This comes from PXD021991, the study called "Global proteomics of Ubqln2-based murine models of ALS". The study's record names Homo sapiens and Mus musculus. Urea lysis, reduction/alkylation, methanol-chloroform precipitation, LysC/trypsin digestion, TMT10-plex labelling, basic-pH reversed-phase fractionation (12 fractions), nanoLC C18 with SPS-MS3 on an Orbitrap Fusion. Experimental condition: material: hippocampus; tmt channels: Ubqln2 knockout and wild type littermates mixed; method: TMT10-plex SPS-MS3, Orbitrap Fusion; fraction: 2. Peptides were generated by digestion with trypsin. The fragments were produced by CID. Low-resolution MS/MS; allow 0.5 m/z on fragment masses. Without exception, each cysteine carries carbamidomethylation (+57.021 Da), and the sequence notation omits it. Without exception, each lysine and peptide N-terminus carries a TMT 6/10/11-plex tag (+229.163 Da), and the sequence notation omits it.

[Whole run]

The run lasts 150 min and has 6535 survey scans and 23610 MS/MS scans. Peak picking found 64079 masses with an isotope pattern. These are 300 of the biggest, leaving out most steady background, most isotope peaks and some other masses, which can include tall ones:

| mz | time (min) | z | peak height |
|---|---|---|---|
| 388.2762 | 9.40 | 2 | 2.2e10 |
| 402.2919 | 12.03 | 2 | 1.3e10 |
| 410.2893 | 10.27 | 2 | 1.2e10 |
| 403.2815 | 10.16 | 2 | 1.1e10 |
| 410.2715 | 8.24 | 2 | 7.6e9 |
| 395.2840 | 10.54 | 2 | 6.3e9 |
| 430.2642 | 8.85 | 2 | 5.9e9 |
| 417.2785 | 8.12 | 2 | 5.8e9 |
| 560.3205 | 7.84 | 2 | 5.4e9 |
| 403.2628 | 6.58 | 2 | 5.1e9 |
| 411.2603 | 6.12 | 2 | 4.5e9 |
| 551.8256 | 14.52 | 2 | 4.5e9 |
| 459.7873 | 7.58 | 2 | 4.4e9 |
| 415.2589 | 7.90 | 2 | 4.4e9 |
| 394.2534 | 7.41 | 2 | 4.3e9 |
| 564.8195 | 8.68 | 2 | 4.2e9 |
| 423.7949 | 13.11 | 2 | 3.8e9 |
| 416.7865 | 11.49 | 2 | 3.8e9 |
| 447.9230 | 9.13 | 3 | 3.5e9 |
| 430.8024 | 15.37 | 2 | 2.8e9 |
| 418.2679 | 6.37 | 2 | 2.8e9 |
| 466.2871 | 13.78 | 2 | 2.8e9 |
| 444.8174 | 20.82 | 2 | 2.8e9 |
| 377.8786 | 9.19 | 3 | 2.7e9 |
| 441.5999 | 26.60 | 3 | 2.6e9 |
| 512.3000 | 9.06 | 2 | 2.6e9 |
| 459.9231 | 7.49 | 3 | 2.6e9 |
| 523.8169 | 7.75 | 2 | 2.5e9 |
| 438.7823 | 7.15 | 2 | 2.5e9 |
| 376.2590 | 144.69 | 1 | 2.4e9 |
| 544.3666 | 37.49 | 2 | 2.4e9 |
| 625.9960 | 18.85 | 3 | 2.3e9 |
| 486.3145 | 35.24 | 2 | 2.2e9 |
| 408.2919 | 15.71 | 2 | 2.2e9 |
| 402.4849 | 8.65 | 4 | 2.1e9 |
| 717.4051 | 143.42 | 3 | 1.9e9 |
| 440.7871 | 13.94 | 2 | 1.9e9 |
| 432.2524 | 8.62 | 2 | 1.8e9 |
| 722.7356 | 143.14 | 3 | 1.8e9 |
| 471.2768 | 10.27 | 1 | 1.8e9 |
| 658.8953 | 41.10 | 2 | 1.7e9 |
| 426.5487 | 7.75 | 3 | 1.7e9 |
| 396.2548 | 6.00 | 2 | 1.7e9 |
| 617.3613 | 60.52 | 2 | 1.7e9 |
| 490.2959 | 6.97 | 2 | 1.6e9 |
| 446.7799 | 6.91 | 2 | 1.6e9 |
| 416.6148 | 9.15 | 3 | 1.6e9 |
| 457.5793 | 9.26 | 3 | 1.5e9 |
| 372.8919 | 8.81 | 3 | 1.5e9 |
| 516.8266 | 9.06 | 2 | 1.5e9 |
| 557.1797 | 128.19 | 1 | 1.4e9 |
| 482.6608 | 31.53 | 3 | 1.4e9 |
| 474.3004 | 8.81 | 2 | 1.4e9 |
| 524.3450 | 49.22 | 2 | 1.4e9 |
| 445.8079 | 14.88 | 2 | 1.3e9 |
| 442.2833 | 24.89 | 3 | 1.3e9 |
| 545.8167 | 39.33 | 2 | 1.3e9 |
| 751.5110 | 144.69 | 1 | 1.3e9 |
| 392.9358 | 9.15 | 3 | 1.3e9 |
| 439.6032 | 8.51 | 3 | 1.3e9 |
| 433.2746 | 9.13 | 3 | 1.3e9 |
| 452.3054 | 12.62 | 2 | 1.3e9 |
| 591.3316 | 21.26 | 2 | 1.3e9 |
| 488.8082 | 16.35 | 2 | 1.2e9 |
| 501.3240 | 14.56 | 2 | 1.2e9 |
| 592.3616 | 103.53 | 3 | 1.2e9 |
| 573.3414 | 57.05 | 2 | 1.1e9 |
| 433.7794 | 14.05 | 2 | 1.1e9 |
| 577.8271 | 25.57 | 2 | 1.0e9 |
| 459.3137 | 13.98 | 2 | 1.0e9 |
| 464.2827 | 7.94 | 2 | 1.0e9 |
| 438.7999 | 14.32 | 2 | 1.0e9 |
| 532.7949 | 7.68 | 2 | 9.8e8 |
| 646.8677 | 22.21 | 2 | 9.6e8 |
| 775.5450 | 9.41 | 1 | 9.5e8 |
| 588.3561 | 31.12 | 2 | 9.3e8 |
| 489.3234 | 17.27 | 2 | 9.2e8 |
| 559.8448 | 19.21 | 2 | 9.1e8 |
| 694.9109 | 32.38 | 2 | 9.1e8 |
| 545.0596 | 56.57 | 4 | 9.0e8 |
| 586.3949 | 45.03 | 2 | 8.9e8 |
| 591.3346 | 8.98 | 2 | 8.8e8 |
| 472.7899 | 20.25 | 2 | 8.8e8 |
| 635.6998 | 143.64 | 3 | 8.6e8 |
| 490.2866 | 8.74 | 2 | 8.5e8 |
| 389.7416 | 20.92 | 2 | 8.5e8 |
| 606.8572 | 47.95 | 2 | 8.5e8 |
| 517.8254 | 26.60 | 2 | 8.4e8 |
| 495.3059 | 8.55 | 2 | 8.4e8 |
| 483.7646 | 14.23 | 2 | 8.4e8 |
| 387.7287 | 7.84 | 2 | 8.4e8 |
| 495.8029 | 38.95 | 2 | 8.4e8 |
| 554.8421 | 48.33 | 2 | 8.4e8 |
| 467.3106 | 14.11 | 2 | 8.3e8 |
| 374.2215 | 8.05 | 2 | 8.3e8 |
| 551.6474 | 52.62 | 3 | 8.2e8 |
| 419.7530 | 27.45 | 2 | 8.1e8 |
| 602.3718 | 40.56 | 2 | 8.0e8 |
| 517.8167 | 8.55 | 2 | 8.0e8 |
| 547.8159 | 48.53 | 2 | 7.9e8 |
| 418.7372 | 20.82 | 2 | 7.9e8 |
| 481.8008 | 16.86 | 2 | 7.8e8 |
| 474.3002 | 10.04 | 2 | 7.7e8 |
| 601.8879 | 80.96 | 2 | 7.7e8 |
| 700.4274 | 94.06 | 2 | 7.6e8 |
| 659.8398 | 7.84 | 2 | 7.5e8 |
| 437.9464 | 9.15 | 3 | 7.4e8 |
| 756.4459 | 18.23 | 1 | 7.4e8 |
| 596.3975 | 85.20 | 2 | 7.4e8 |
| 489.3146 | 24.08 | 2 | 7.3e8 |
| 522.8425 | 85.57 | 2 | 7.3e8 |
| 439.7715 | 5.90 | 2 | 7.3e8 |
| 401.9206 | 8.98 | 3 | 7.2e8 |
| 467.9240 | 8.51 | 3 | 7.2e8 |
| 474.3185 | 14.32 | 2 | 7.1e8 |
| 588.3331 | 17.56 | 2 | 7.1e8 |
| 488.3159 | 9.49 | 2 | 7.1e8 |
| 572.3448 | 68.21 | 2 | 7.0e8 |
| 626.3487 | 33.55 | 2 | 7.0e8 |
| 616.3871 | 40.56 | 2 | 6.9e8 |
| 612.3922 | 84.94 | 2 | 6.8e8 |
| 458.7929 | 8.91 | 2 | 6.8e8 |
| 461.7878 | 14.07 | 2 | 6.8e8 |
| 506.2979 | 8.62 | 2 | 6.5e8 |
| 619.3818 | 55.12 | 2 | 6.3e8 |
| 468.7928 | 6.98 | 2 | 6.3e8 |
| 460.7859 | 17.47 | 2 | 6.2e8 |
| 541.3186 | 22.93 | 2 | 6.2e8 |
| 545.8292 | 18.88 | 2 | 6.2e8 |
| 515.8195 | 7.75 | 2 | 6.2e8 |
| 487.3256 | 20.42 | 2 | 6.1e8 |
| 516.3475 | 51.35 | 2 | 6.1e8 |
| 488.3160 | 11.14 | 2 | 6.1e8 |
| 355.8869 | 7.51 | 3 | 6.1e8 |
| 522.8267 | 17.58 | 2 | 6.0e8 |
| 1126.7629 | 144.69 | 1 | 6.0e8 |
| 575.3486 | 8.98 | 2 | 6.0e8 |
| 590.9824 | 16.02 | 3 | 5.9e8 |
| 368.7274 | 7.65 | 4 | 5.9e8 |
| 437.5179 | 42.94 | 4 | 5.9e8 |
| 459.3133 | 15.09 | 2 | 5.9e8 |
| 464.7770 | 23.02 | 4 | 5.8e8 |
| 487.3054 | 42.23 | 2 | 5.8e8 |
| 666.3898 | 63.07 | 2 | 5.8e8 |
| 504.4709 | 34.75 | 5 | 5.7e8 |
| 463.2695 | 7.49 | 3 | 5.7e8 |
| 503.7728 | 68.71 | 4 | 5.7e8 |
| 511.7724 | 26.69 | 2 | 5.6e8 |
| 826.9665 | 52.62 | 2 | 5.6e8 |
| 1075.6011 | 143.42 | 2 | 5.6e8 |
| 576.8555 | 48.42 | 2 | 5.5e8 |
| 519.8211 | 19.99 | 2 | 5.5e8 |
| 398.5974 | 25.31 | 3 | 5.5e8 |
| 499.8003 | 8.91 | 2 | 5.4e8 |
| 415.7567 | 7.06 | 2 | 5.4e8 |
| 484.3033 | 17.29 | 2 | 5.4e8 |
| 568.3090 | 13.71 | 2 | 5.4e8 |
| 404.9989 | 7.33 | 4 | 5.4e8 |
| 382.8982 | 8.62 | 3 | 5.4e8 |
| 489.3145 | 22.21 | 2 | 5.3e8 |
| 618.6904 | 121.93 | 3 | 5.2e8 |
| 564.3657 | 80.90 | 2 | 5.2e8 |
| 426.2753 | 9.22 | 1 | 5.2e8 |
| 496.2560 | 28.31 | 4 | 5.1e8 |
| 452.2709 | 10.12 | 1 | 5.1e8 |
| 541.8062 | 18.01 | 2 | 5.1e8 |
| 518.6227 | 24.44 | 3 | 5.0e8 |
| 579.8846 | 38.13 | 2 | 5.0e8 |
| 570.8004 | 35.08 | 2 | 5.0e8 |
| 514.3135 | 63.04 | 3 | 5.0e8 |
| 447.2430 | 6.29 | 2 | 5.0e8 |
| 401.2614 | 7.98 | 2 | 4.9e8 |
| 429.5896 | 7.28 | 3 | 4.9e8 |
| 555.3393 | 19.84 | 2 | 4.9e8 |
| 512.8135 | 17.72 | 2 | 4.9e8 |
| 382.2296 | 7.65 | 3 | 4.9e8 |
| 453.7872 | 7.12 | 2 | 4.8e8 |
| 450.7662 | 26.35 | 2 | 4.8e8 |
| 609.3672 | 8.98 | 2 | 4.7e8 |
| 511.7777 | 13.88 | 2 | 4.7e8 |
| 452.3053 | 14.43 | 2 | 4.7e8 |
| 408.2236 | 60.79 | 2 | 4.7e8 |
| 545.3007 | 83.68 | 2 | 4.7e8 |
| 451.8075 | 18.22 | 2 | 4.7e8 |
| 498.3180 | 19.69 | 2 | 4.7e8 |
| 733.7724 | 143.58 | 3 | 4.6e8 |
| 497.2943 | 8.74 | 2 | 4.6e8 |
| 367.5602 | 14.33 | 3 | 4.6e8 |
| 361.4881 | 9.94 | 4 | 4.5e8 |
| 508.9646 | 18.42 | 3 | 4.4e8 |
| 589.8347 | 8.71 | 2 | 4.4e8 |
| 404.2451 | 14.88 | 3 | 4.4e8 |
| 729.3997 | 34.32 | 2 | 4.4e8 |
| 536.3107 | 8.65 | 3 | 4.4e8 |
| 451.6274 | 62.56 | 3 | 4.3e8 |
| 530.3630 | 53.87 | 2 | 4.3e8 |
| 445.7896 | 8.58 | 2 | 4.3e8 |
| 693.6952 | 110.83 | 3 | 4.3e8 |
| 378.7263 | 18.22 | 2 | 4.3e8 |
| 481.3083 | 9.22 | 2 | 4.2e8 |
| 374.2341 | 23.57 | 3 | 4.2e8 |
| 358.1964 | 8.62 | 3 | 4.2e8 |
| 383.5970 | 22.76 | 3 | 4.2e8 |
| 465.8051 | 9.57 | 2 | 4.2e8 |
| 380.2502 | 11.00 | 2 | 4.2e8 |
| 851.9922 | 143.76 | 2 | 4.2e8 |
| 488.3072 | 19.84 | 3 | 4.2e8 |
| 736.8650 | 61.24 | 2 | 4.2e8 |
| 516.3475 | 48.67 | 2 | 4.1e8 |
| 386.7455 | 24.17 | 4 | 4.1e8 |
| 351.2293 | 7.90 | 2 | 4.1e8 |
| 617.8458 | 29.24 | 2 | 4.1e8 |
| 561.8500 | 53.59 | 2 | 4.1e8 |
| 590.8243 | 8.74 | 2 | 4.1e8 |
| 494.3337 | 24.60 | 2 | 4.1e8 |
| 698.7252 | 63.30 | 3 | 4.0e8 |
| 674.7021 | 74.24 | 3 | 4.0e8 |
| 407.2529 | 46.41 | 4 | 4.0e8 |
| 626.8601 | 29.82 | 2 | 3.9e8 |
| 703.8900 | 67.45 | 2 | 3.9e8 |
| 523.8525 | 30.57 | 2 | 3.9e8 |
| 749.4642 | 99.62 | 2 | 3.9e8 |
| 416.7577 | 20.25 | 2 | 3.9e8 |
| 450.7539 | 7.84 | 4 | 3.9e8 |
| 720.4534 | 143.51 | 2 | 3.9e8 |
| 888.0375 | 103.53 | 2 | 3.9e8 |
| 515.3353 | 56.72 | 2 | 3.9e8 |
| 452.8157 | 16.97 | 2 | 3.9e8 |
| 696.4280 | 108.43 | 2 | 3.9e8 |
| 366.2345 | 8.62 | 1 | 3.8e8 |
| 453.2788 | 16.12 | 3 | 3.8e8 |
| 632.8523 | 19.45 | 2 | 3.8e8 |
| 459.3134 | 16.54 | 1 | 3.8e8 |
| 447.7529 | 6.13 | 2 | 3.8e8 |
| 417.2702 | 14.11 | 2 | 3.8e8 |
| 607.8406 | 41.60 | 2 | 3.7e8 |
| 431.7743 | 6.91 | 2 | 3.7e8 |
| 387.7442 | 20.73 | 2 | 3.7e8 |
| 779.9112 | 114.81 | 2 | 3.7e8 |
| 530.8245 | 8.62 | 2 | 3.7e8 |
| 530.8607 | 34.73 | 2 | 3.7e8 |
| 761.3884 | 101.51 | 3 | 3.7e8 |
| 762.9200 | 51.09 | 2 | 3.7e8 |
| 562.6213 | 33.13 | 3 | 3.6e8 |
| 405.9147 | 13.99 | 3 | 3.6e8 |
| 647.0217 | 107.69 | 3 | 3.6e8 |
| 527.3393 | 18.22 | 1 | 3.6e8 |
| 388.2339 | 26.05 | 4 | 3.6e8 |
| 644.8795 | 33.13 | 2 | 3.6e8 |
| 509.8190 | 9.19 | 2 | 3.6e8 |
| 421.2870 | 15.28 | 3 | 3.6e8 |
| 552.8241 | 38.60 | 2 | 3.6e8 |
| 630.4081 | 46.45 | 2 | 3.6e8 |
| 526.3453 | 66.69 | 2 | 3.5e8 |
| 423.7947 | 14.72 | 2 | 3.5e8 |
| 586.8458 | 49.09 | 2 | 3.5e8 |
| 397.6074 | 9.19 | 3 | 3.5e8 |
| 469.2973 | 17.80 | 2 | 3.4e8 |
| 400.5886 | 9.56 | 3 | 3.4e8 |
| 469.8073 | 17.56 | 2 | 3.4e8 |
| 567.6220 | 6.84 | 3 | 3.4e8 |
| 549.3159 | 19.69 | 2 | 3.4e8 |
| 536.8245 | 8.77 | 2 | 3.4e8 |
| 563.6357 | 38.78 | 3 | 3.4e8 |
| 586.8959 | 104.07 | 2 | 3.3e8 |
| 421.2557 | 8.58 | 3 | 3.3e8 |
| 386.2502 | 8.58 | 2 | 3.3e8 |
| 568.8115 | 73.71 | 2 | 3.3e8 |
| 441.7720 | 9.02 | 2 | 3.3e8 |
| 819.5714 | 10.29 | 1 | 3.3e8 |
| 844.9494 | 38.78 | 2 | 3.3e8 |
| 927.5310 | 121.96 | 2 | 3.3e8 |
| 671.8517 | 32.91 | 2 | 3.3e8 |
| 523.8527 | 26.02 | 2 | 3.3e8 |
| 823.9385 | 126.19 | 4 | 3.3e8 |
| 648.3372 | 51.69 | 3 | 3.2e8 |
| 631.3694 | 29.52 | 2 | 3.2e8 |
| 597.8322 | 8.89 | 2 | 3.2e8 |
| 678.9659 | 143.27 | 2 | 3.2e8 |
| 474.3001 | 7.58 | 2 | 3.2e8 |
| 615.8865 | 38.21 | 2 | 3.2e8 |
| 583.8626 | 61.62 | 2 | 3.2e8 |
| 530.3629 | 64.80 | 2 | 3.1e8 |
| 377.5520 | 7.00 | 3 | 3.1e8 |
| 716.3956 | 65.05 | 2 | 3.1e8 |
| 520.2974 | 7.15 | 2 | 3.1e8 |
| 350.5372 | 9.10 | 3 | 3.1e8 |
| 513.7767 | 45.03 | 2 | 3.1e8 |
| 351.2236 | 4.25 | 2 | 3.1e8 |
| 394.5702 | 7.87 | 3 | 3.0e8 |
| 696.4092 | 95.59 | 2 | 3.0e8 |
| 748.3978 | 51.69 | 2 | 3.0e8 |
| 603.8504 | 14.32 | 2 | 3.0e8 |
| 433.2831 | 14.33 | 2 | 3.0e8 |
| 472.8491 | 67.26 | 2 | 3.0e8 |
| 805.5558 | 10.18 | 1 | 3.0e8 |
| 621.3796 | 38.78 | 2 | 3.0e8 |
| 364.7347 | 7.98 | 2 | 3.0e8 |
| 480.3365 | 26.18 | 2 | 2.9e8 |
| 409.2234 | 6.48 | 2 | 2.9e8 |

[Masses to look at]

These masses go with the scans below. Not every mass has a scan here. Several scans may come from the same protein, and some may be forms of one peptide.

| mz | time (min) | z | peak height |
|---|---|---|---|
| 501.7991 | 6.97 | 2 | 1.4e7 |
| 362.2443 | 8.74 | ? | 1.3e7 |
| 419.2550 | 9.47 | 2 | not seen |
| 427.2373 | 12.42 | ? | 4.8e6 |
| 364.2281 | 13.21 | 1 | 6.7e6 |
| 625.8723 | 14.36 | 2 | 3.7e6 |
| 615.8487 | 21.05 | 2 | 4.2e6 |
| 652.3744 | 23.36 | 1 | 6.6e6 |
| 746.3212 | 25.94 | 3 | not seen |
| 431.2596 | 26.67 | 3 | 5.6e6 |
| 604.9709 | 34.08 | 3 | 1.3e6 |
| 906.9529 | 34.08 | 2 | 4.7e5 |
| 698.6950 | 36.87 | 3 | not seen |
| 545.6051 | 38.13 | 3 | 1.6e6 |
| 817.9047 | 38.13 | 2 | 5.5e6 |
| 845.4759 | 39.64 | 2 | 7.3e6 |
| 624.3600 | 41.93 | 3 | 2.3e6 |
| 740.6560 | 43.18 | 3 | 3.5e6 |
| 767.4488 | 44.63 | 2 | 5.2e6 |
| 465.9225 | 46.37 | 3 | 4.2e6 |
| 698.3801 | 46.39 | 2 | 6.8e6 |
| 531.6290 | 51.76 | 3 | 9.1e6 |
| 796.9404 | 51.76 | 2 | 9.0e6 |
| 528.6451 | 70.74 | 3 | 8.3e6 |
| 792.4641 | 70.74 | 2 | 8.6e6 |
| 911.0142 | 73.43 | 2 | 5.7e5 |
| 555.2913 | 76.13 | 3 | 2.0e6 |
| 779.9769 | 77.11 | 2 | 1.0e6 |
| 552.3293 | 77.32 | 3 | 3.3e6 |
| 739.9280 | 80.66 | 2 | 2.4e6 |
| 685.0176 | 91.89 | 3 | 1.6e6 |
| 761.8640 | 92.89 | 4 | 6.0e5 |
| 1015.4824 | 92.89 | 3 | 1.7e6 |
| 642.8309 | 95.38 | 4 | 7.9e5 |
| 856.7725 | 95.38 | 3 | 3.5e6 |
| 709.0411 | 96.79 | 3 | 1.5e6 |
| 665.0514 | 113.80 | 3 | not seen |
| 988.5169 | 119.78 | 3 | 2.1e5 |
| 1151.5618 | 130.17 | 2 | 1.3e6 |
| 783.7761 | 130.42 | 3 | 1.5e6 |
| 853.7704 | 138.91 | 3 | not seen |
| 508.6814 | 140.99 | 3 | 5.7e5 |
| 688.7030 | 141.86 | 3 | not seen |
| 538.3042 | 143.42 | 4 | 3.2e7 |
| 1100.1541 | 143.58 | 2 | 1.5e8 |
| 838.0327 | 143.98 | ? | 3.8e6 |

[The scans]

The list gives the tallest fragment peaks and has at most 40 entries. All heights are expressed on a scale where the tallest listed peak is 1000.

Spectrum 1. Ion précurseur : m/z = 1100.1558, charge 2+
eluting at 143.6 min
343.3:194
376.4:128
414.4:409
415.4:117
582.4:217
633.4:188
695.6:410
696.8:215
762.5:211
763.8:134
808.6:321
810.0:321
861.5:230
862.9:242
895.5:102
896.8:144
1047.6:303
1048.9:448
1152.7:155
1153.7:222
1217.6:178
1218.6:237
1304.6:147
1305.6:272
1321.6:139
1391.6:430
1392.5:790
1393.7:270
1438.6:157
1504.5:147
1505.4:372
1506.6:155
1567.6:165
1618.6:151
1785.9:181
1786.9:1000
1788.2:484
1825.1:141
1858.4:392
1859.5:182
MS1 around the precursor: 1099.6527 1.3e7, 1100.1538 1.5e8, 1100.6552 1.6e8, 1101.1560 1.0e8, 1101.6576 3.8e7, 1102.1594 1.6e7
Sequence: IAPALISSGISVVEQEK [50%] or IAPALISSGLSVVEQEK [50%]
Mass alone cannot separate the I and L versions.
Annotation, taking the likeliest candidate: {"343.3": "b1", "376.4": "y1", "414.4": "b2", "415.4": "b2 M+1", "582.4": "b4", "633.4": "y3", "695.6": "b5", "762.5": "y4", "808.6": "b6", "861.5": "y5", "895.5": "b7", "1047.6": "y7", "1152.7": "b10", "1217.6": "y9", "1304.6": "y10", "1785.9": "y15"}

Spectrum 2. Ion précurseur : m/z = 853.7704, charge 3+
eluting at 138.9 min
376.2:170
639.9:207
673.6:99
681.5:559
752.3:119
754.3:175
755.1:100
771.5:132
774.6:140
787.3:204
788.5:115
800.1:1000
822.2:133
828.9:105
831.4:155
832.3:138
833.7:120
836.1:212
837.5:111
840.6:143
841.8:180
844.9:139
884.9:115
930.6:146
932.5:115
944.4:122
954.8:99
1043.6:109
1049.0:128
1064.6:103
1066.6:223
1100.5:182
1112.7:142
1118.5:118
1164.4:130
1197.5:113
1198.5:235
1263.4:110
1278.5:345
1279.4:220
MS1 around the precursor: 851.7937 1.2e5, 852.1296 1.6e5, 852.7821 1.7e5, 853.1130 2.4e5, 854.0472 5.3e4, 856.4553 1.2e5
Sequence: IMEDLVTSYPDLAEAHALEGR [90%]
Annotation: {"639.9": "y12++", "831.4": "b5", "930.6": "b6", "1043.6": "y19++ or b17++", "1066.6": "y10", "1118.5": "b8", "1164.4": "b19++ or y11-NH3", "1278.5": "y12", "1279.4": "y12 M+1"}

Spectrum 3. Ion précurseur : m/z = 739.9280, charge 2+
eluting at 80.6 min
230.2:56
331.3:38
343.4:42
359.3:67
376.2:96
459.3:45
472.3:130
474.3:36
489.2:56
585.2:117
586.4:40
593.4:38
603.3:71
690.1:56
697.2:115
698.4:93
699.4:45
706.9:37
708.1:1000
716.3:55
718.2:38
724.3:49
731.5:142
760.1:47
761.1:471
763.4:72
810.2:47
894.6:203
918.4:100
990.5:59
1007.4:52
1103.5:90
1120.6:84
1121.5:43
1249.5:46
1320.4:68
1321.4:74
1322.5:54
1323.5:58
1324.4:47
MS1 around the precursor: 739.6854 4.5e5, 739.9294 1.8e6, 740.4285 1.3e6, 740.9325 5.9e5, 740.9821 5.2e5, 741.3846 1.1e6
Sequence: ELIMCNIK [99%]
Annotation: {"331.3": "a1", "376.2": "y1", "472.3": "b2", "489.2": "y2", "585.2": "b3", "603.3": "y3", "716.3": "b4", "763.4": "y4", "894.6": "y5", "1007.4": "y6", "1103.5": "b7", "1120.6": "y7", "1121.5": "y7 M+1"}

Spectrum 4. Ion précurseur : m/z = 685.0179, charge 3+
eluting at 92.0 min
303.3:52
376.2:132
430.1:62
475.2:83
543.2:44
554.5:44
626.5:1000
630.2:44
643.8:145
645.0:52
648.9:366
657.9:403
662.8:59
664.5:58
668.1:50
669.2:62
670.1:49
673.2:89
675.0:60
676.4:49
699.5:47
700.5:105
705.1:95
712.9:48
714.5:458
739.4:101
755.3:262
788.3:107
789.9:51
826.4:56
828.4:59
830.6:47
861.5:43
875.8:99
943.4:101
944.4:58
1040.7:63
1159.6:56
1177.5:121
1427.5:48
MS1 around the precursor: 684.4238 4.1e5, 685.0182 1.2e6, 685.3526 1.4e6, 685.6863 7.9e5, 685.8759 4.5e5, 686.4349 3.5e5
Sequence: MGPALEDFSHLPPEQR [90%]
Annotation: {"303.3": "y2", "626.5": "y5", "648.9": "b10-H2O++", "657.9": "b10++", "699.5": "b5", "705.1": "b11-H2O++", "714.5": "b11++", "739.4": "y6", "828.4": "b6", "875.8": "b14++", "943.4": "b7", "944.4": "b7 M+1", "1159.6": "b9-H2O", "1177.5": "b9", "1427.5": "b11"}

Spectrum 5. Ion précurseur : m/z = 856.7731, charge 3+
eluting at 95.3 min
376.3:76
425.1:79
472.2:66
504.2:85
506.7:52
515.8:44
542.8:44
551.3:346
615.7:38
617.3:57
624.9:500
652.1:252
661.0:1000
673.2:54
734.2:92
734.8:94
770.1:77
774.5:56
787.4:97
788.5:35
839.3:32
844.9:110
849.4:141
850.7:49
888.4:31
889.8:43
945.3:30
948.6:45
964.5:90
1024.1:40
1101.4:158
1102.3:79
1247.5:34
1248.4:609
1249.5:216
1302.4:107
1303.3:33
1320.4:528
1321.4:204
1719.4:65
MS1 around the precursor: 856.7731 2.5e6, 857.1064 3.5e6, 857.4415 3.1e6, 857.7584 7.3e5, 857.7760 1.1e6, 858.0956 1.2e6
Sequence: SNSVGIQDAFPDGSDPTFQK [90%]
Annotation: {"376.3": "y1", "425.1": "y5++", "504.2": "y2", "515.8": "b8++", "551.3": "b9++", "615.7": "b10-H2O++", "617.3": "b4", "624.9": "b10++", "652.1": "y10-H2O++ or y10-NH3++", "661.0": "y10++", "673.2": "b11++", "734.8": "y11++", "770.1": "y12++", "787.4": "b6", "788.5": "b6 M+1", "849.4": "y5", "850.7": "parent-H2O+++", "964.5": "y6", "1024.1": "b18-H2O++", "1101.4": "b9", "1102.3": "b9 M+1", "1248.4": "b10", "1249.5": "b10 M+1", "1302.4": "y10-H2O", "1303.3": "y10-H2O M+1", "1320.4": "y10", "1321.4": "y10 M+1"}

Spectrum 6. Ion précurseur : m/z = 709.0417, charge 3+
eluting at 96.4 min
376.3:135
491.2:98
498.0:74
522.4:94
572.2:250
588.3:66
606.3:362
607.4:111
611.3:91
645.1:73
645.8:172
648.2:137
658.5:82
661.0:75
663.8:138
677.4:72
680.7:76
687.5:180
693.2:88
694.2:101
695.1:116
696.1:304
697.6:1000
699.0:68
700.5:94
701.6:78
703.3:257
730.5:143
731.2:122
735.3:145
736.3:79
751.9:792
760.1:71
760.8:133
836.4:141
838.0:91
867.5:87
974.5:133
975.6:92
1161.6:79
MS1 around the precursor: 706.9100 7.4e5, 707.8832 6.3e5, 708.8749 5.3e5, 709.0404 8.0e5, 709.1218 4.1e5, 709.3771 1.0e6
Sequence: FQIQDISVETEDN[Deamidated]K [90%]
Annotation: {"376.3": "y1", "491.2": "y2", "522.4": "b7-H2O++", "588.3": "y3-H2O", "606.3": "y3", "607.4": "y3 M+1", "645.8": "b9++", "696.1": "b10++", "703.3": "parent-H2O+++", "735.3": "y4", "736.3": "y4 M+1", "760.8": "b11++", "836.4": "y5", "974.5": "b6", "975.6": "b6 M+1"}

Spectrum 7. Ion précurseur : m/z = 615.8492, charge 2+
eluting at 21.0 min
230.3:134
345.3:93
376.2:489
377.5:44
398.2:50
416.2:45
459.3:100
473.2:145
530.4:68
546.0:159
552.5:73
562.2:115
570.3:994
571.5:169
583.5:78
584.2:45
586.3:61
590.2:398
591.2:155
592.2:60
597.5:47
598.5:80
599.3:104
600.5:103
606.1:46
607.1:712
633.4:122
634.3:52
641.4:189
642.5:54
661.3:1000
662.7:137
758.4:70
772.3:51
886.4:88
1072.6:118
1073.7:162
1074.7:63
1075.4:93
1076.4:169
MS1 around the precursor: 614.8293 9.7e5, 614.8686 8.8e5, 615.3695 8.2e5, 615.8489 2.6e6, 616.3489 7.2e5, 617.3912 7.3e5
Sequence: DNMAPPK [99%]
Annotation: {"345.3": "b1", "376.2": "y1", "459.3": "b2", "473.2": "y2", "562.2": "a3", "570.3": "y3", "571.5": "y3 M+1", "590.2": "b3", "591.2": "b3 M+1", "607.1": "parent-H2O++", "641.4": "y4", "642.5": "y4 M+1", "661.3": "b4", "758.4": "b5", "772.3": "y5", "886.4": "y6"}

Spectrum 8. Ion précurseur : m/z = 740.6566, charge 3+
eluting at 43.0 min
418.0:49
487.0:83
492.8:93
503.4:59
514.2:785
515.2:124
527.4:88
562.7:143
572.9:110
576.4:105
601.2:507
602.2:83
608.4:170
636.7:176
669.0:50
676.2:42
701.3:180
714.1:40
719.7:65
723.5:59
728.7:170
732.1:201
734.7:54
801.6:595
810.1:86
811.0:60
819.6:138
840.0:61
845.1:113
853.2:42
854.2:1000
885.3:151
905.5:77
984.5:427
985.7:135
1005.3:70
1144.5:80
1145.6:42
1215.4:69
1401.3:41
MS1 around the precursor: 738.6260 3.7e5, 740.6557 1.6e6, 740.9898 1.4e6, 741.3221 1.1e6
Sequence: SNCYMVCAGESMSPGQGR [90%]
Annotation: {"492.8": "b6++", "503.4": "y10++", "514.2": "y5", "515.2": "y5 M+1", "572.9": "b7++", "601.2": "y6", "602.2": "y6 M+1", "608.4": "b8++", "636.7": "b9++", "701.3": "b10++", "714.1": "y7-H2O", "732.1": "y7", "734.7": "parent-H2O+++", "801.6": "b12-H2O++", "810.1": "b12++", "819.6": "y8", "845.1": "b13-H2O++", "854.2": "b13++", "885.3": "b5", "984.5": "b6", "1005.3": "y10", "1144.5": "b7", "1145.6": "b7 M+1", "1215.4": "b8", "1401.3": "b10"}

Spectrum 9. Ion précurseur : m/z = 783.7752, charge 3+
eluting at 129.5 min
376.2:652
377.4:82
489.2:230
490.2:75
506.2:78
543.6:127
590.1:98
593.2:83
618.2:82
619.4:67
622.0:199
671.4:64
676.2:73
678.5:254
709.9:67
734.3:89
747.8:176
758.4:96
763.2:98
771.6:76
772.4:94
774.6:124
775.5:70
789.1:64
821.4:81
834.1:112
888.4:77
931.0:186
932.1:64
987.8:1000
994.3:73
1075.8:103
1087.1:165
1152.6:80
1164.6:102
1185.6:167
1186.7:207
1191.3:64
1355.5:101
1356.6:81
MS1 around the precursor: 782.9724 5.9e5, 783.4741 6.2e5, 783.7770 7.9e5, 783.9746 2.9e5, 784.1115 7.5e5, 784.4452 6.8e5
Sequence: LTASSVGQIVGLCSEEIK [90%]
Annotation: {"376.2": "y1", "377.4": "y1 M+1", "489.2": "y2", "490.2": "y2 M+1", "543.6": "b9++", "593.2": "b10++", "618.2": "y3", "622.0": "b11++", "671.4": "b5-H2O", "678.5": "b12++", "758.4": "b13++", "772.4": "y12-H2O++", "931.0": "b16++", "987.8": "b17++", "994.3": "y6", "1164.6": "y8", "1185.6": "b10", "1355.5": "b12", "1356.6": "b12 M+1"}

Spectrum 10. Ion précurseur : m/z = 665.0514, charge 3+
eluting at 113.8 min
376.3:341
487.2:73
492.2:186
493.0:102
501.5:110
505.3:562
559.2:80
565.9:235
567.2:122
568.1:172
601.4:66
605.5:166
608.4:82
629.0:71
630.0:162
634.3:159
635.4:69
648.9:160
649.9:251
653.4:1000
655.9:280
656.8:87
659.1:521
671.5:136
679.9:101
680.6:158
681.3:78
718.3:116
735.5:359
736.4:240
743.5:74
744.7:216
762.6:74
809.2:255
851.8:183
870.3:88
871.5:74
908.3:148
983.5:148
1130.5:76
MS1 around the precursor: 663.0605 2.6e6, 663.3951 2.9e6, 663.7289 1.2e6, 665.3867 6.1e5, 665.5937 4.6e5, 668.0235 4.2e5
Sequence: QALSLQLFQTEEK [99%]
Annotation: {"376.3": "y1", "487.2": "y2-H2O", "492.2": "b7++", "505.3": "y2", "565.9": "b8++", "601.4": "a4", "630.0": "b9++", "634.3": "y3", "635.4": "y3 M+1", "659.1": "parent-H2O+++", "671.5": "b10-H2O++", "680.6": "b10++", "735.5": "y4", "983.5": "b7", "1130.5": "b8"}

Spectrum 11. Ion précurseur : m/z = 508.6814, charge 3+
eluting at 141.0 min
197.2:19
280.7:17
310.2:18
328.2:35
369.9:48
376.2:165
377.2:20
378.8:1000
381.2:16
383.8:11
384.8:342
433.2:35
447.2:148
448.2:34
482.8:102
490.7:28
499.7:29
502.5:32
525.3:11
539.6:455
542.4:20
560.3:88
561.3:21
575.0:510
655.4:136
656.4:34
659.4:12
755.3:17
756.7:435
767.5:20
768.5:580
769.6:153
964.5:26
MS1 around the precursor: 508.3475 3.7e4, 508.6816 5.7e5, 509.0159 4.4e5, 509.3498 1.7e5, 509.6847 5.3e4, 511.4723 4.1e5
Sequence: VVNIIPVIAK [99%]
Annotation: {"328.2": "b4++", "369.9": "y5-H2O++", "376.2": "y1", "377.2": "y1 M+1", "378.8": "y5++", "384.8": "b5++", "433.2": "b6++", "447.2": "y2", "448.2": "y2 M+1", "482.8": "b7++", "539.6": "b8++", "560.3": "y3", "561.3": "y3 M+1", "575.0": "b9++", "655.4": "b4", "656.4": "b4 M+1", "659.4": "y4", "756.7": "y5", "768.5": "b5", "769.6": "b5 M+1", "964.5": "b7"}

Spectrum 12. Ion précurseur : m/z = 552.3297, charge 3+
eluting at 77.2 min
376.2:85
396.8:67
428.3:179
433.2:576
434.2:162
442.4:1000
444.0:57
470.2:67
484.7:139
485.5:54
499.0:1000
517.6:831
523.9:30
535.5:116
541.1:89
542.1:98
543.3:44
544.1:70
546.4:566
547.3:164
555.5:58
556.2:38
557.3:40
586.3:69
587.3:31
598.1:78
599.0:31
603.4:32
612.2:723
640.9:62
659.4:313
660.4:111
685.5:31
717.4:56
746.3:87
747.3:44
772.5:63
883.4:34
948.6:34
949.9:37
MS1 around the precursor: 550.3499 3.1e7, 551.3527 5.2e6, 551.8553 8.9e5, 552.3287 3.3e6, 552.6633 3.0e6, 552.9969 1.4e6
Sequence: GLGECHLLLGK [99%]
Annotation: {"376.2": "y1", "433.2": "y2", "434.2": "y2 M+1", "442.4": "b6++", "499.0": "b7++", "535.5": "y7++", "555.5": "b8++", "586.3": "b4", "587.3": "b4 M+1", "612.2": "b9++", "659.4": "y4", "660.4": "y4 M+1", "746.3": "b5", "747.3": "b5 M+1", "772.5": "y5", "883.4": "b6"}

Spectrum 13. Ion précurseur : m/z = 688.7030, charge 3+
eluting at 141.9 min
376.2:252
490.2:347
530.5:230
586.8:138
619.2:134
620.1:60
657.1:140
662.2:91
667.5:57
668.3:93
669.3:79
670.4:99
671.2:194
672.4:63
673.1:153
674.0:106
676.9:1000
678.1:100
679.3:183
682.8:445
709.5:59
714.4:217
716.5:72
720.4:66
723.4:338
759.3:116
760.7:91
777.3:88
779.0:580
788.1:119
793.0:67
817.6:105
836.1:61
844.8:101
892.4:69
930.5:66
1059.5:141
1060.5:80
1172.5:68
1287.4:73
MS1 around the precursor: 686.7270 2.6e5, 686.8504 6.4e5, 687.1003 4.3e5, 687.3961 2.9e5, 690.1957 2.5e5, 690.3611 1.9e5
Sequence: LDN[Deamidated]LMLELDGTENK [90%]
Annotation: {"376.2": "y1", "490.2": "y2", "530.5": "b7++", "586.8": "b8++", "619.2": "y3", "620.1": "y3 M+1", "668.3": "b4-H2O", "673.1": "b10++", "682.8": "parent-H2O+++", "714.4": "b11-H2O++", "720.4": "y4", "723.4": "b11++", "759.3": "y5-H2O", "777.3": "y5", "779.0": "b12-H2O++", "788.1": "b12++", "844.8": "b13++", "892.4": "y6", "930.5": "b6", "1059.5": "b7", "1060.5": "b7 M+1", "1172.5": "b8", "1287.4": "b9"}

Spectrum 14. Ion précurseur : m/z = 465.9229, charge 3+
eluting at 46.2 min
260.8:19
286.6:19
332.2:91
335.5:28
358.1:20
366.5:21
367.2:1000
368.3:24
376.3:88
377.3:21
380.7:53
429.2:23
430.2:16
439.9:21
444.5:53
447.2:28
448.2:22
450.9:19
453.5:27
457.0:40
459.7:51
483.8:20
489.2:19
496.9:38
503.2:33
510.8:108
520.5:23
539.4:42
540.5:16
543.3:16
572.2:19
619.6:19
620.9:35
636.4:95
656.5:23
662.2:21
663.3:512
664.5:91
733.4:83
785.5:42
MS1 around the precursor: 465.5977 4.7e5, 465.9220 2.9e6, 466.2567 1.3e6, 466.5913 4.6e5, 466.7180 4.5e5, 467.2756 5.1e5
Sequence: CICPPYK [99%]
Annotation: {"332.2": "b3++", "367.2": "y4++", "376.3": "y1", "377.3": "y1 M+1", "380.7": "b4++", "429.2": "b5++", "447.2": "y5++", "503.2": "b2", "510.8": "b6++", "539.4": "y2", "540.5": "y2 M+1", "636.4": "y3", "663.3": "b3", "664.5": "b3 M+1", "733.4": "y4"}

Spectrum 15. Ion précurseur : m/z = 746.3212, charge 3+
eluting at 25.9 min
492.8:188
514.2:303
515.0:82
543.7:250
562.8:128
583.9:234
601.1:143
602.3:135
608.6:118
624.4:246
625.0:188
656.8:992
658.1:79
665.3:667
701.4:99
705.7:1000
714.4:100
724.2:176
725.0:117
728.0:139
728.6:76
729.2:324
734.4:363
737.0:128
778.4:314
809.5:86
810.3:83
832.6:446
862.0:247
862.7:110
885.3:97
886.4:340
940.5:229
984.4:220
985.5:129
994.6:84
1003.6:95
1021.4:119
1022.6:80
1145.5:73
Sequence: SNCYMVCAGESM[Oxidation]SPGQGR with an M+1 precursor [90%]
Annotation: {"514.2": "y5", "515.0": "y5 M+1", "601.1": "y6", "701.4": "b10++", "809.5": "b12-H2O++", "862.0": "b13++", "885.3": "b5", "984.4": "b6", "985.5": "b6 M+1", "1021.4": "y10", "1022.6": "y10 M+1"}

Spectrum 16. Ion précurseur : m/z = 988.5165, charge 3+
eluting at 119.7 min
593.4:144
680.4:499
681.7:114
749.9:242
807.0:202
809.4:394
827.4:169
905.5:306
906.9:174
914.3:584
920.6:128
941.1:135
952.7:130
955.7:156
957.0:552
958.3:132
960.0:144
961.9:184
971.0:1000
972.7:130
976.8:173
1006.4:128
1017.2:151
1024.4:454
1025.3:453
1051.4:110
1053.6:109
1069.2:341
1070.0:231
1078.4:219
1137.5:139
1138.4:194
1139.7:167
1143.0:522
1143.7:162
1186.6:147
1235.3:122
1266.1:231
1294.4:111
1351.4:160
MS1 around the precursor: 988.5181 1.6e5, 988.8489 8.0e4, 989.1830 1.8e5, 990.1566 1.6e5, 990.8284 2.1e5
Sequence: SHLIFPQPNYADTLISQESCGK [90%]
Annotation: {"593.4": "y3", "680.4": "y4 or b4", "807.0": "b12++", "809.4": "y5", "827.4": "b5", "914.3": "b14++", "971.0": "b15++", "1006.4": "y7-H2O", "1024.4": "y7", "1069.2": "y17++", "1078.4": "b17++", "1137.5": "y8", "1143.0": "y18++ or b18++", "1186.6": "b19++", "1266.1": "b20++", "1351.4": "y10"}

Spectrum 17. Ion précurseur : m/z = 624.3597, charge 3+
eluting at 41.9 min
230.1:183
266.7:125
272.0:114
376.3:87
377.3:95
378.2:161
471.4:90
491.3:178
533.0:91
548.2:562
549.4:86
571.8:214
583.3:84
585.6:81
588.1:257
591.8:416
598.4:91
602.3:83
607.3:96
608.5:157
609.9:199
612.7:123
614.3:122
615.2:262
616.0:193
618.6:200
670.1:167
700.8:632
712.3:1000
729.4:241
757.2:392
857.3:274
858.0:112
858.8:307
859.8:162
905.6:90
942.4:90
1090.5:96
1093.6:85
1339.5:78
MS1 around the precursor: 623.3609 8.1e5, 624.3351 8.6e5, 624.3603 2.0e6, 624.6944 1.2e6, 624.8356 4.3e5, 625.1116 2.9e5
Sequence: ESSPVPSPTLDRK [90%]
Annotation: {"266.7": "y2++", "376.3": "y1", "571.8": "y8++", "602.3": "a4", "618.6": "parent-H2O+++", "670.1": "y10++", "729.4": "b5", "757.2": "y12++", "1093.6": "b9-H2O", "1339.5": "b11"}

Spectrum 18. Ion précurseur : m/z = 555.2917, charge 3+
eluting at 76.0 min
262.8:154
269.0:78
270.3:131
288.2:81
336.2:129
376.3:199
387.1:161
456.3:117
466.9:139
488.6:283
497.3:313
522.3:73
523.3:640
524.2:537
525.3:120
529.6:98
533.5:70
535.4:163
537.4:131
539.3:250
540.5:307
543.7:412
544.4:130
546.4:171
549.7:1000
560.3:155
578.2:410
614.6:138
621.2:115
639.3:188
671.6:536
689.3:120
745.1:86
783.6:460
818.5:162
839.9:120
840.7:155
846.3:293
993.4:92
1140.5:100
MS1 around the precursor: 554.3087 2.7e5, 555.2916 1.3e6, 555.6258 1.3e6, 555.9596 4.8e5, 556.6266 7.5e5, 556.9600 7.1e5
Sequence: CSTPGNFFHVLR [99%]
Annotation: {"262.8": "y4++", "288.2": "y2", "336.2": "y5++", "387.1": "y3", "466.9": "y7++", "497.3": "b7++", "543.7": "y9++", "560.3": "b3-H2O", "578.2": "b3", "639.3": "b9++", "671.6": "y5", "689.3": "b10++", "818.5": "y6", "846.3": "b6", "993.4": "b7", "1140.5": "b8"}

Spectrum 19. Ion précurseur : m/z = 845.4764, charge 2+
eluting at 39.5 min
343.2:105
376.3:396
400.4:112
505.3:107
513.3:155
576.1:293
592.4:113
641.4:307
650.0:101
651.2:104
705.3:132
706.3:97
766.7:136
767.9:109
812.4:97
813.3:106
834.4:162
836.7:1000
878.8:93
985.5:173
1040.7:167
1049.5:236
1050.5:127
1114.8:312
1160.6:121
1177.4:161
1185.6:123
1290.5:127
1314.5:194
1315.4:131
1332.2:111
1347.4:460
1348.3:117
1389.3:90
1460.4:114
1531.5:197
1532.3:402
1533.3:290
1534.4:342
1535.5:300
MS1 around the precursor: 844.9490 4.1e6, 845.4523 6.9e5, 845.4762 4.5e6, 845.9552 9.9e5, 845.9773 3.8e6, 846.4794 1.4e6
Sequence: IGLQSQEEAEK [99%]
Annotation: {"343.2": "b1", "376.3": "y1", "400.4": "b2", "505.3": "y2", "513.3": "b3", "576.1": "y3", "641.4": "b4", "705.3": "y4", "834.4": "y5", "836.7": "parent-H2O++", "985.5": "b7", "1049.5": "y7", "1050.5": "y7 M+1", "1114.8": "b8", "1160.6": "y8-NH3", "1177.4": "y8", "1185.6": "b9", "1290.5": "y9", "1314.5": "b10", "1315.4": "b10 M+1", "1347.4": "y10", "1348.3": "y10 M+1"}

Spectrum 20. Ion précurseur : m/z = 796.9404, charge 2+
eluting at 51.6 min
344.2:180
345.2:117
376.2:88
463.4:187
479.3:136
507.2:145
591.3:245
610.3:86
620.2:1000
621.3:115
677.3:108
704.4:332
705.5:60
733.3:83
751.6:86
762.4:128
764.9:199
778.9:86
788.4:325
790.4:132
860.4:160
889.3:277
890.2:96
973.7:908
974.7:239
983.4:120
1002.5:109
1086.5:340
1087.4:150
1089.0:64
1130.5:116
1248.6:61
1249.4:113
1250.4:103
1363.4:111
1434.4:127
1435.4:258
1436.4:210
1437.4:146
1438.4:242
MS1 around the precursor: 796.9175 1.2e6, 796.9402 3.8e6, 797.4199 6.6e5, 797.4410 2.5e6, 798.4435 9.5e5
Sequence: DCDGLVLQSK [99%]
Annotation: {"345.2": "b1", "376.2": "y1", "463.4": "y2", "591.3": "y3", "620.2": "b3", "621.3": "b3 M+1", "677.3": "b4", "704.4": "y4", "705.5": "y4 M+1", "762.4": "a5", "788.4": "parent-H2O++", "790.4": "b5", "889.3": "b6", "890.2": "b6 M+1", "973.7": "y7", "974.7": "y7 M+1", "1002.5": "b7", "1130.5": "b8", "1248.6": "y9"}

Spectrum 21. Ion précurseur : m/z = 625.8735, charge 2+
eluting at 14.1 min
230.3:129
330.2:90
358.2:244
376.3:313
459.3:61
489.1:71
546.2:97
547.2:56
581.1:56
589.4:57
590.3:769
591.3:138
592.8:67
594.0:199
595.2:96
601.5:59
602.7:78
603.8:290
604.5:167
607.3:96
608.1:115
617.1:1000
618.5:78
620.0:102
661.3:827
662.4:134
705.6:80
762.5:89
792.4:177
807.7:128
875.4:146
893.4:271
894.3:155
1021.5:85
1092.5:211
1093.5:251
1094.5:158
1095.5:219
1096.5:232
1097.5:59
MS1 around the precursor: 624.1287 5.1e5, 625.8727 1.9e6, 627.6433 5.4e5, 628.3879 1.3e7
Sequence: QTSDTLK [99%]
Annotation: {"330.2": "a1", "358.2": "b1", "376.3": "y1", "459.3": "b2", "546.2": "b3", "590.3": "y3", "591.3": "y3 M+1", "617.1": "parent-H2O++", "661.3": "b4", "662.4": "b4 M+1", "705.6": "y4", "792.4": "y5", "875.4": "b6", "893.4": "y6", "894.3": "y6 M+1"}

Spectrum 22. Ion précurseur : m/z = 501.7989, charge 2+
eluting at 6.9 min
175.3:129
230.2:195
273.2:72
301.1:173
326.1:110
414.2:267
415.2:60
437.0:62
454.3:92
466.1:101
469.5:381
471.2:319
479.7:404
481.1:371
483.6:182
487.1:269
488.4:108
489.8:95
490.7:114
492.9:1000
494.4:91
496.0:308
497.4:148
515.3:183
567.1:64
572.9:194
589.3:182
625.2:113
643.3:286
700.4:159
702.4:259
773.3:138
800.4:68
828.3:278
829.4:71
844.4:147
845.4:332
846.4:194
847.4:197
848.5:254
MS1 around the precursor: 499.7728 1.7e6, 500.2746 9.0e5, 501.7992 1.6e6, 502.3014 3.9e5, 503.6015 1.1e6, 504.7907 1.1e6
Sequence: AITQGQR [99%]
Annotation: {"273.2": "a1", "301.1": "b1", "414.2": "b2", "415.2": "b2 M+1", "471.2": "y4-NH3", "492.9": "parent-H2O++", "515.3": "b3", "589.3": "y5", "625.2": "b4-H2O", "643.3": "b4", "700.4": "b5", "702.4": "y6", "800.4": "a6", "828.3": "b6", "829.4": "b6 M+1"}

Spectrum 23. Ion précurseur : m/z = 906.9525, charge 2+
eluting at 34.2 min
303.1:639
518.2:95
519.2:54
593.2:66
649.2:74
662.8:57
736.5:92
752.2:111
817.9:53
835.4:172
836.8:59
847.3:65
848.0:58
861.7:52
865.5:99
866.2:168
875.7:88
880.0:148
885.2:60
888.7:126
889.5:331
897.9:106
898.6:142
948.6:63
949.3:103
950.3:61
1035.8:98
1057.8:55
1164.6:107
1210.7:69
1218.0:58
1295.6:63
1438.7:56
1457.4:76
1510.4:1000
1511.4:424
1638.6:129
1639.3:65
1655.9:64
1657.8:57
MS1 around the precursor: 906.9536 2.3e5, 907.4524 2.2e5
Sequence: SGSGMSVISSSSVDQR [99%]
Annotation: {"303.1": "y2", "518.2": "b4", "649.2": "b5", "736.5": "b6", "835.4": "b7", "847.3": "y8-H2O", "865.5": "y8", "897.9": "parent-H2O++", "948.6": "b8", "1035.8": "b9", "1164.6": "y11", "1295.6": "y12", "1638.6": "b15"}

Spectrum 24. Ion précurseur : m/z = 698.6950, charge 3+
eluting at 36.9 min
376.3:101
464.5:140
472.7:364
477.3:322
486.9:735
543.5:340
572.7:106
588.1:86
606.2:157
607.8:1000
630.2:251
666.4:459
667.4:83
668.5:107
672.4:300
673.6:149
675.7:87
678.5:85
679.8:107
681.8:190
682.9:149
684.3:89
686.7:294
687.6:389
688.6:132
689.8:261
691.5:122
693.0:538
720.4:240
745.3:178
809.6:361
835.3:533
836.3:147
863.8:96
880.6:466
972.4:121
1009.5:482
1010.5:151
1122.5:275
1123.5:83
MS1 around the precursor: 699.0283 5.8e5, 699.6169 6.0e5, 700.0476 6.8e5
Sequence: SIQNYHLECNETK [99%]
Annotation: {"376.3": "y1", "477.3": "y2", "486.9": "b6++", "543.5": "b7++", "606.2": "y3", "607.8": "b8++", "630.2": "y8++", "672.4": "b4", "673.6": "b4 M+1", "687.6": "b9++", "693.0": "parent-H2O+++", "720.4": "y4", "745.3": "b10++", "809.6": "b11++", "835.3": "b5", "836.3": "b5 M+1", "880.6": "y5 or y12-H2O++", "972.4": "b6", "1009.5": "y6", "1010.5": "y6 M+1", "1122.5": "y7", "1123.5": "y7 M+1"}

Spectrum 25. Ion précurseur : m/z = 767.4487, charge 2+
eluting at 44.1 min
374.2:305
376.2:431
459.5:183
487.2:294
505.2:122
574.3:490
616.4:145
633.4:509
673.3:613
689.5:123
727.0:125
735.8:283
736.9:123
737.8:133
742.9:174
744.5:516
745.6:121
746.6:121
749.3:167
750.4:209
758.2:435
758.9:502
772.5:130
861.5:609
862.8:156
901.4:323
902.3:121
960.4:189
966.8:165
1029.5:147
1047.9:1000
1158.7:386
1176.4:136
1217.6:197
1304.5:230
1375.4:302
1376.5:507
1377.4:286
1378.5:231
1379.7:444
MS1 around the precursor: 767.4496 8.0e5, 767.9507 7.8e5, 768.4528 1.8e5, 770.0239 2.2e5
Sequence: SGISVVEQEK [50%] or SGLSVVEQEK [50%]
Mass alone cannot separate the I and L versions.
Annotation, taking the likeliest candidate: {"374.2": "b2", "376.2": "y1", "487.2": "b3", "505.2": "y2", "574.3": "b4", "616.4": "y3-NH3", "633.4": "y3", "673.3": "b5", "758.9": "parent-H2O++", "772.5": "b6", "861.5": "y5", "901.4": "b7", "902.3": "b7 M+1", "960.4": "y6", "1029.5": "b8", "1217.6": "y9"}

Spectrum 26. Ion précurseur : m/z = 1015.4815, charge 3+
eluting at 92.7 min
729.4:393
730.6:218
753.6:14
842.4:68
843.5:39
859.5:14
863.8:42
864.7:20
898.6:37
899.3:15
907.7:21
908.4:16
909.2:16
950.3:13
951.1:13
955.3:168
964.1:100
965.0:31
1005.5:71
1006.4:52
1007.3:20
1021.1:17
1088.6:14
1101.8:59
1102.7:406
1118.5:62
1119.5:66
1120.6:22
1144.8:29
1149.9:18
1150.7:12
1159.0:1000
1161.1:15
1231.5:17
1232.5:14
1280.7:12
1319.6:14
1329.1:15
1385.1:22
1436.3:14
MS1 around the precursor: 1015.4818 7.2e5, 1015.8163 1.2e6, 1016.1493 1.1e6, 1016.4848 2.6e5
Sequence: HSFEECCTSSSGQSIIYIPQDITR [90%]
Annotation: {"729.4": "y6", "842.4": "y7", "843.5": "y7 M+1", "863.8": "b13++", "955.3": "b15-H2O++ or b15-NH3++", "964.1": "b15++", "1005.5": "y8", "1006.4": "y8 M+1", "1118.5": "y9", "1159.0": "b18++", "1385.1": "b22++"}

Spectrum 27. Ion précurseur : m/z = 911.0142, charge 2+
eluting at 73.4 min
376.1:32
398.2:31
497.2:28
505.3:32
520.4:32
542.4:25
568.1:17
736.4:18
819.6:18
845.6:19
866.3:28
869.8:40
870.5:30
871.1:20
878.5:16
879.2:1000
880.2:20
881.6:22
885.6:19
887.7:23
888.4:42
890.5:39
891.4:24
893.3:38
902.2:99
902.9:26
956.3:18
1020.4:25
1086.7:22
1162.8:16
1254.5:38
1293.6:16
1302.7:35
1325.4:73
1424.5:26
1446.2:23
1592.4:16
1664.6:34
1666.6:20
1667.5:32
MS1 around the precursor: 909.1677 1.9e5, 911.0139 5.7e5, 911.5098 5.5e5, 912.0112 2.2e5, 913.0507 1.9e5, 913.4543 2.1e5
Sequence: ALQEM[Oxidation]LANTVEK [90%]
Annotation: {"376.1": "y1", "505.3": "y2", "542.4": "b3", "890.5": "y6", "891.4": "y6 M+1", "902.2": "parent-H2O++"}

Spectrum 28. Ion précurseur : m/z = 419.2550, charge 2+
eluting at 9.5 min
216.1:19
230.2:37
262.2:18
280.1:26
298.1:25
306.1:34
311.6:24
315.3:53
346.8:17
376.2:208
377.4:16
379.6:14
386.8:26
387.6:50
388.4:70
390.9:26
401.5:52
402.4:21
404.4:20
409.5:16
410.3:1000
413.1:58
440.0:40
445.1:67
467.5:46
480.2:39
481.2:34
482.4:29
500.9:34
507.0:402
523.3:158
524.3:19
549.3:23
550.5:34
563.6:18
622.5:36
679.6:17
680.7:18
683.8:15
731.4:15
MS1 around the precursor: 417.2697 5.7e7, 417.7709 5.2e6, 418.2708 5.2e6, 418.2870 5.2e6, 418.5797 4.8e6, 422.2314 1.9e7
Sequence: none found

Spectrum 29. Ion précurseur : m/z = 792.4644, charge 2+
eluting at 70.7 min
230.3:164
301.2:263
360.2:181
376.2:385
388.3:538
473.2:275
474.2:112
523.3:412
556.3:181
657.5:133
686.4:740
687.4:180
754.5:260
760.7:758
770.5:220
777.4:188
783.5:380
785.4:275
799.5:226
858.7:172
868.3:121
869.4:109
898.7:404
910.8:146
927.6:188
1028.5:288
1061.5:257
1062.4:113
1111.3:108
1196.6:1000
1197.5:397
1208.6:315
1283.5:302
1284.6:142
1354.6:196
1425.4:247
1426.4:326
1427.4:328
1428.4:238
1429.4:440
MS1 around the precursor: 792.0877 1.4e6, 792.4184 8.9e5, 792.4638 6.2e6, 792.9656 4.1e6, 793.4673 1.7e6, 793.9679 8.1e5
Sequence: ASPATQIYFK [99%]
Annotation: {"301.2": "b1", "360.2": "a2", "376.2": "y1", "388.3": "b2", "523.3": "y2", "556.3": "b4", "686.4": "y3", "687.4": "y3 M+1", "783.5": "parent-H2O++", "785.4": "b6", "799.5": "y4", "927.6": "y5", "1028.5": "y6", "1061.5": "b8", "1062.4": "b8 M+1", "1196.6": "y8", "1197.5": "y8 M+1", "1208.6": "b9", "1283.5": "y9", "1284.6": "y9 M+1"}

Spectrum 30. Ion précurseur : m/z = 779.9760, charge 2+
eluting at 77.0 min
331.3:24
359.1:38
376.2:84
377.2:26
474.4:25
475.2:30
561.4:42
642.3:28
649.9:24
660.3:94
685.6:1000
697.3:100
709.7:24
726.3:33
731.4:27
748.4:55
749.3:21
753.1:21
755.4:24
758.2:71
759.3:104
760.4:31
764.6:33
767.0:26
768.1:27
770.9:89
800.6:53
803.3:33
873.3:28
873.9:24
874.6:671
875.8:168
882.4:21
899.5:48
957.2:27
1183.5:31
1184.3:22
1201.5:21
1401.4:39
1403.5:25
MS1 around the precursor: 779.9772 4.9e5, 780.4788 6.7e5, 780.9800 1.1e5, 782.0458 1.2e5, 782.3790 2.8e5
Sequence: ETTVVDPLVK [99%]
Annotation: {"331.3": "a1", "359.1": "b1", "376.2": "y1", "377.2": "y1 M+1", "475.2": "y2", "561.4": "b3", "642.3": "b4-H2O", "660.3": "b4", "685.6": "y4", "731.4": "a5", "759.3": "b5", "760.4": "b5 M+1", "770.9": "parent-H2O++", "800.6": "y5", "874.6": "b6", "882.4": "y6-NH3", "899.5": "y6", "1183.5": "b9"}

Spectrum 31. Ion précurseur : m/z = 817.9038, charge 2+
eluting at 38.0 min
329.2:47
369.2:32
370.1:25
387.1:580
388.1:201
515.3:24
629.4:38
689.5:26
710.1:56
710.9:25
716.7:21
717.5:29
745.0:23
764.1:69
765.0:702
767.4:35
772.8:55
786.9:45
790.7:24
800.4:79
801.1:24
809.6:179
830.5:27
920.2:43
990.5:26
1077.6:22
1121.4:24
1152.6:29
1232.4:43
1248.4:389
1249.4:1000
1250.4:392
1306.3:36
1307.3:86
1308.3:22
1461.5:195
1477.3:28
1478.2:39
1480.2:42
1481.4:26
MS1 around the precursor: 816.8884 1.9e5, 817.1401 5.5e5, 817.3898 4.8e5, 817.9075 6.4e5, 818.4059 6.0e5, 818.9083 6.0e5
Sequence: VSVNSLCSGDPDR [90%]
Annotation: {"329.2": "b1", "369.2": "y3-H2O", "387.1": "y3", "515.3": "b3", "629.4": "b4", "1248.4": "b10", "1306.3": "y12"}

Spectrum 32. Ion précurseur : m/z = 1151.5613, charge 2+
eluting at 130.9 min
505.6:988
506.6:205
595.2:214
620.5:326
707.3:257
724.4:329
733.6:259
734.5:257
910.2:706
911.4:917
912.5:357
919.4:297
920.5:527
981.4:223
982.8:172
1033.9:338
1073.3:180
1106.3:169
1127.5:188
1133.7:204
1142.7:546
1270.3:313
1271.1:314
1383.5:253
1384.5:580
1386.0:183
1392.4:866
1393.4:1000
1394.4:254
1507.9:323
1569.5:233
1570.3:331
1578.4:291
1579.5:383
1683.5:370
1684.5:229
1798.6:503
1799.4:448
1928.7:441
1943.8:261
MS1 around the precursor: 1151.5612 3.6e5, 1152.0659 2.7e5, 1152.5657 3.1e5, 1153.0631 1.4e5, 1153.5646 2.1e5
Sequence: MFSEADACELWIDEK [99%]
Annotation: {"505.6": "y2", "506.6": "y2 M+1", "595.2": "b3", "620.5": "y3", "707.3": "b4-NH3", "724.4": "b4", "733.6": "y4", "910.2": "b6", "919.4": "y5", "981.4": "b7", "1142.7": "parent-H2O++", "1270.3": "b9", "1383.5": "b10", "1392.4": "y9", "1507.9": "y10", "1569.5": "b11", "1578.4": "y11"}

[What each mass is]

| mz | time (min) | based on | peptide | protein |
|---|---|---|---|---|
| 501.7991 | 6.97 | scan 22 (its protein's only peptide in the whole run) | AITQGQR | Flywch1 (rests on one peptide) |
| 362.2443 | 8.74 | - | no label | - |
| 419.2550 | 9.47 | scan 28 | no label | - |
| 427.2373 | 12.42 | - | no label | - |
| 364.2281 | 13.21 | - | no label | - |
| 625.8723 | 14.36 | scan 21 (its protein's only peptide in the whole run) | QTSDTLK | Zkscan16 (rests on one peptide) |
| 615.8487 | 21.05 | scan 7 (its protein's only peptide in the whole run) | DNMAPPK | Cracdl (rests on one peptide) |
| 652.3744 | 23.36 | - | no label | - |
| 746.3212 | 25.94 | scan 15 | SNCYMVCAGESM[Oxidation]SPGQGR with an M+1 precursor | Ryr2 |
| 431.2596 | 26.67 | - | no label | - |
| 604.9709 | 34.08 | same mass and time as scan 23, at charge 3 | SGSGMSVISSSSVDQR | Itsn1 |
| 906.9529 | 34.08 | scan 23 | SGSGMSVISSSSVDQR | Itsn1 |
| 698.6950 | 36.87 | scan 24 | SIQNYHLECNETK | Sptbn1 |
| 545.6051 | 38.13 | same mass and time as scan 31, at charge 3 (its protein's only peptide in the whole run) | VSVNSLCSGDPDR | Cpne4 (rests on one peptide) |
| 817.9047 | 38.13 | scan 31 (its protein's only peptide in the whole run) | VSVNSLCSGDPDR | Cpne4 (rests on one peptide) |
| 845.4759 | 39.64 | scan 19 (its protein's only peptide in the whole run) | IGLQSQEEAEK | Nhsl2 (rests on one peptide) |
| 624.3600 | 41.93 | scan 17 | ESSPVPSPTLDRK | Sptbn1 |
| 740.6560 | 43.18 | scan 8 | SNCYMVCAGESMSPGQGR | Ryr2 |
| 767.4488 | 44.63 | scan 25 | SGISVVEQEK (I or L uncertain) | Eno2 |
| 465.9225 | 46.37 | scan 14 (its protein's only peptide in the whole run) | CICPPYK | Tmem9b (rests on one peptide) |
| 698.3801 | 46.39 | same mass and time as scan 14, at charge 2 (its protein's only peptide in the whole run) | CICPPYK | Tmem9b (rests on one peptide) |
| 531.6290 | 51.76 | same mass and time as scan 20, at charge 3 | DCDGLVLQSK | Unc5c |
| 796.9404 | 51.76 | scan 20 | DCDGLVLQSK | Unc5c |
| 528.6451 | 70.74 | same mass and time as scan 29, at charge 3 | ASPATQIYFK | Unc5c |
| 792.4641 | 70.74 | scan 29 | ASPATQIYFK | Unc5c |
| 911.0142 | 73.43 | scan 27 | ALQEM[Oxidation]LANTVEK | Ryr2 |
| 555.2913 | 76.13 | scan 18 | CSTPGNFFHVLR | Ogdh |
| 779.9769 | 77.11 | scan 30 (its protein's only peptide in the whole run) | ETTVVDPLVK | Plcd4 (rests on one peptide) |
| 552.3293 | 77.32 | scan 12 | GLGECHLLLGK | Skic3 |
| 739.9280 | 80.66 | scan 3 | ELIMCNIK | Itsn1 |
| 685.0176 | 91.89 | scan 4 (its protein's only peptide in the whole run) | MGPALEDFSHLPPEQR | Fnbp1l (rests on one peptide) |
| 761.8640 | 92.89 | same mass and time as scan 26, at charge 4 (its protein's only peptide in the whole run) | HSFEECCTSSSGQSIIYIPQDITR | Inpp4a (rests on one peptide) |
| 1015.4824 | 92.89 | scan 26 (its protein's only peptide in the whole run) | HSFEECCTSSSGQSIIYIPQDITR | Inpp4a (rests on one peptide) |
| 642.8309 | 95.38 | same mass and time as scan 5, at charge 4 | SNSVGIQDAFPDGSDPTFQK | Arid1a |
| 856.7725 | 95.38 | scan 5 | SNSVGIQDAFPDGSDPTFQK | Arid1a |
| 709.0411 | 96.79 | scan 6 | FQIQDISVETEDN[Deamidated]K | Sptbn1 (or a close relative) |
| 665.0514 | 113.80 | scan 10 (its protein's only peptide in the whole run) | QALSLQLFQTEEK | Zgpat (rests on one peptide) |
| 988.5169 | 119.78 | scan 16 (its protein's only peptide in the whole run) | SHLIFPQPNYADTLISQESCGK | Pcdhga4 (rests on one peptide) |
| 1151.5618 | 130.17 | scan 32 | MFSEADACELWIDEK | Sptbn1 |
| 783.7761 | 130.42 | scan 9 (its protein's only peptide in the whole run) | LTASSVGQIVGLCSEEIK | Ccdc93 (rests on one peptide) |
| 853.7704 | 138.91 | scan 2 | IMEDLVTSYPDLAEAHALEGR | Skic3 |
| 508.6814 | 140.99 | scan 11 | VVNIIPVIAK | Septin3 |
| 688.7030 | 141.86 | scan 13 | LDN[Deamidated]LMLELDGTENK | Eno2 |
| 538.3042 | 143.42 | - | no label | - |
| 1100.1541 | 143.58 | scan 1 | IAPALISSGISVVEQEK (I or L uncertain) | Eno2 |
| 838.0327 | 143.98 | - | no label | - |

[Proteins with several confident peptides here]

- Scans 1, 13 and 25: 3 peptides of Gamma-enolase (Eno2, P17183). These scans cover residues 73-103 of its 434 residues.
- Scans 2 and 12: 2 peptides of Superkiller complex protein 3 (Skic3, F8VPK0). These scans cover residues 408-428 and 671-681 of its 1563 residues.
- Scans 3 and 23: 2 peptides of Intersectin-1 (Itsn1, Q9Z0R4). These scans cover residues 313-328 and 1280-1287 of its 1714 residues.
- Scans 6, 17, 24 and 32: 4 peptides of Spectrin beta chain, non-erythrocytic 1 (Sptbn1, Q62261). These scans cover residues 157-170, 854-868, 956-968 and 2162-2174 of its 2363 residues. 1 of the peptides could also come from a close relative.
- Scans 8, 15 and 27: 2 peptides of Ryanodine receptor 2 (Ryr2, E9Q401). These scans cover residues 77-88 and 1483-1500 of its 4966 residues.
- Scans 20 and 29: 2 peptides of Netrin receptor UNC5C (Unc5c, O08747). These scans cover residues 85-94 and 351-360 of its 931 residues.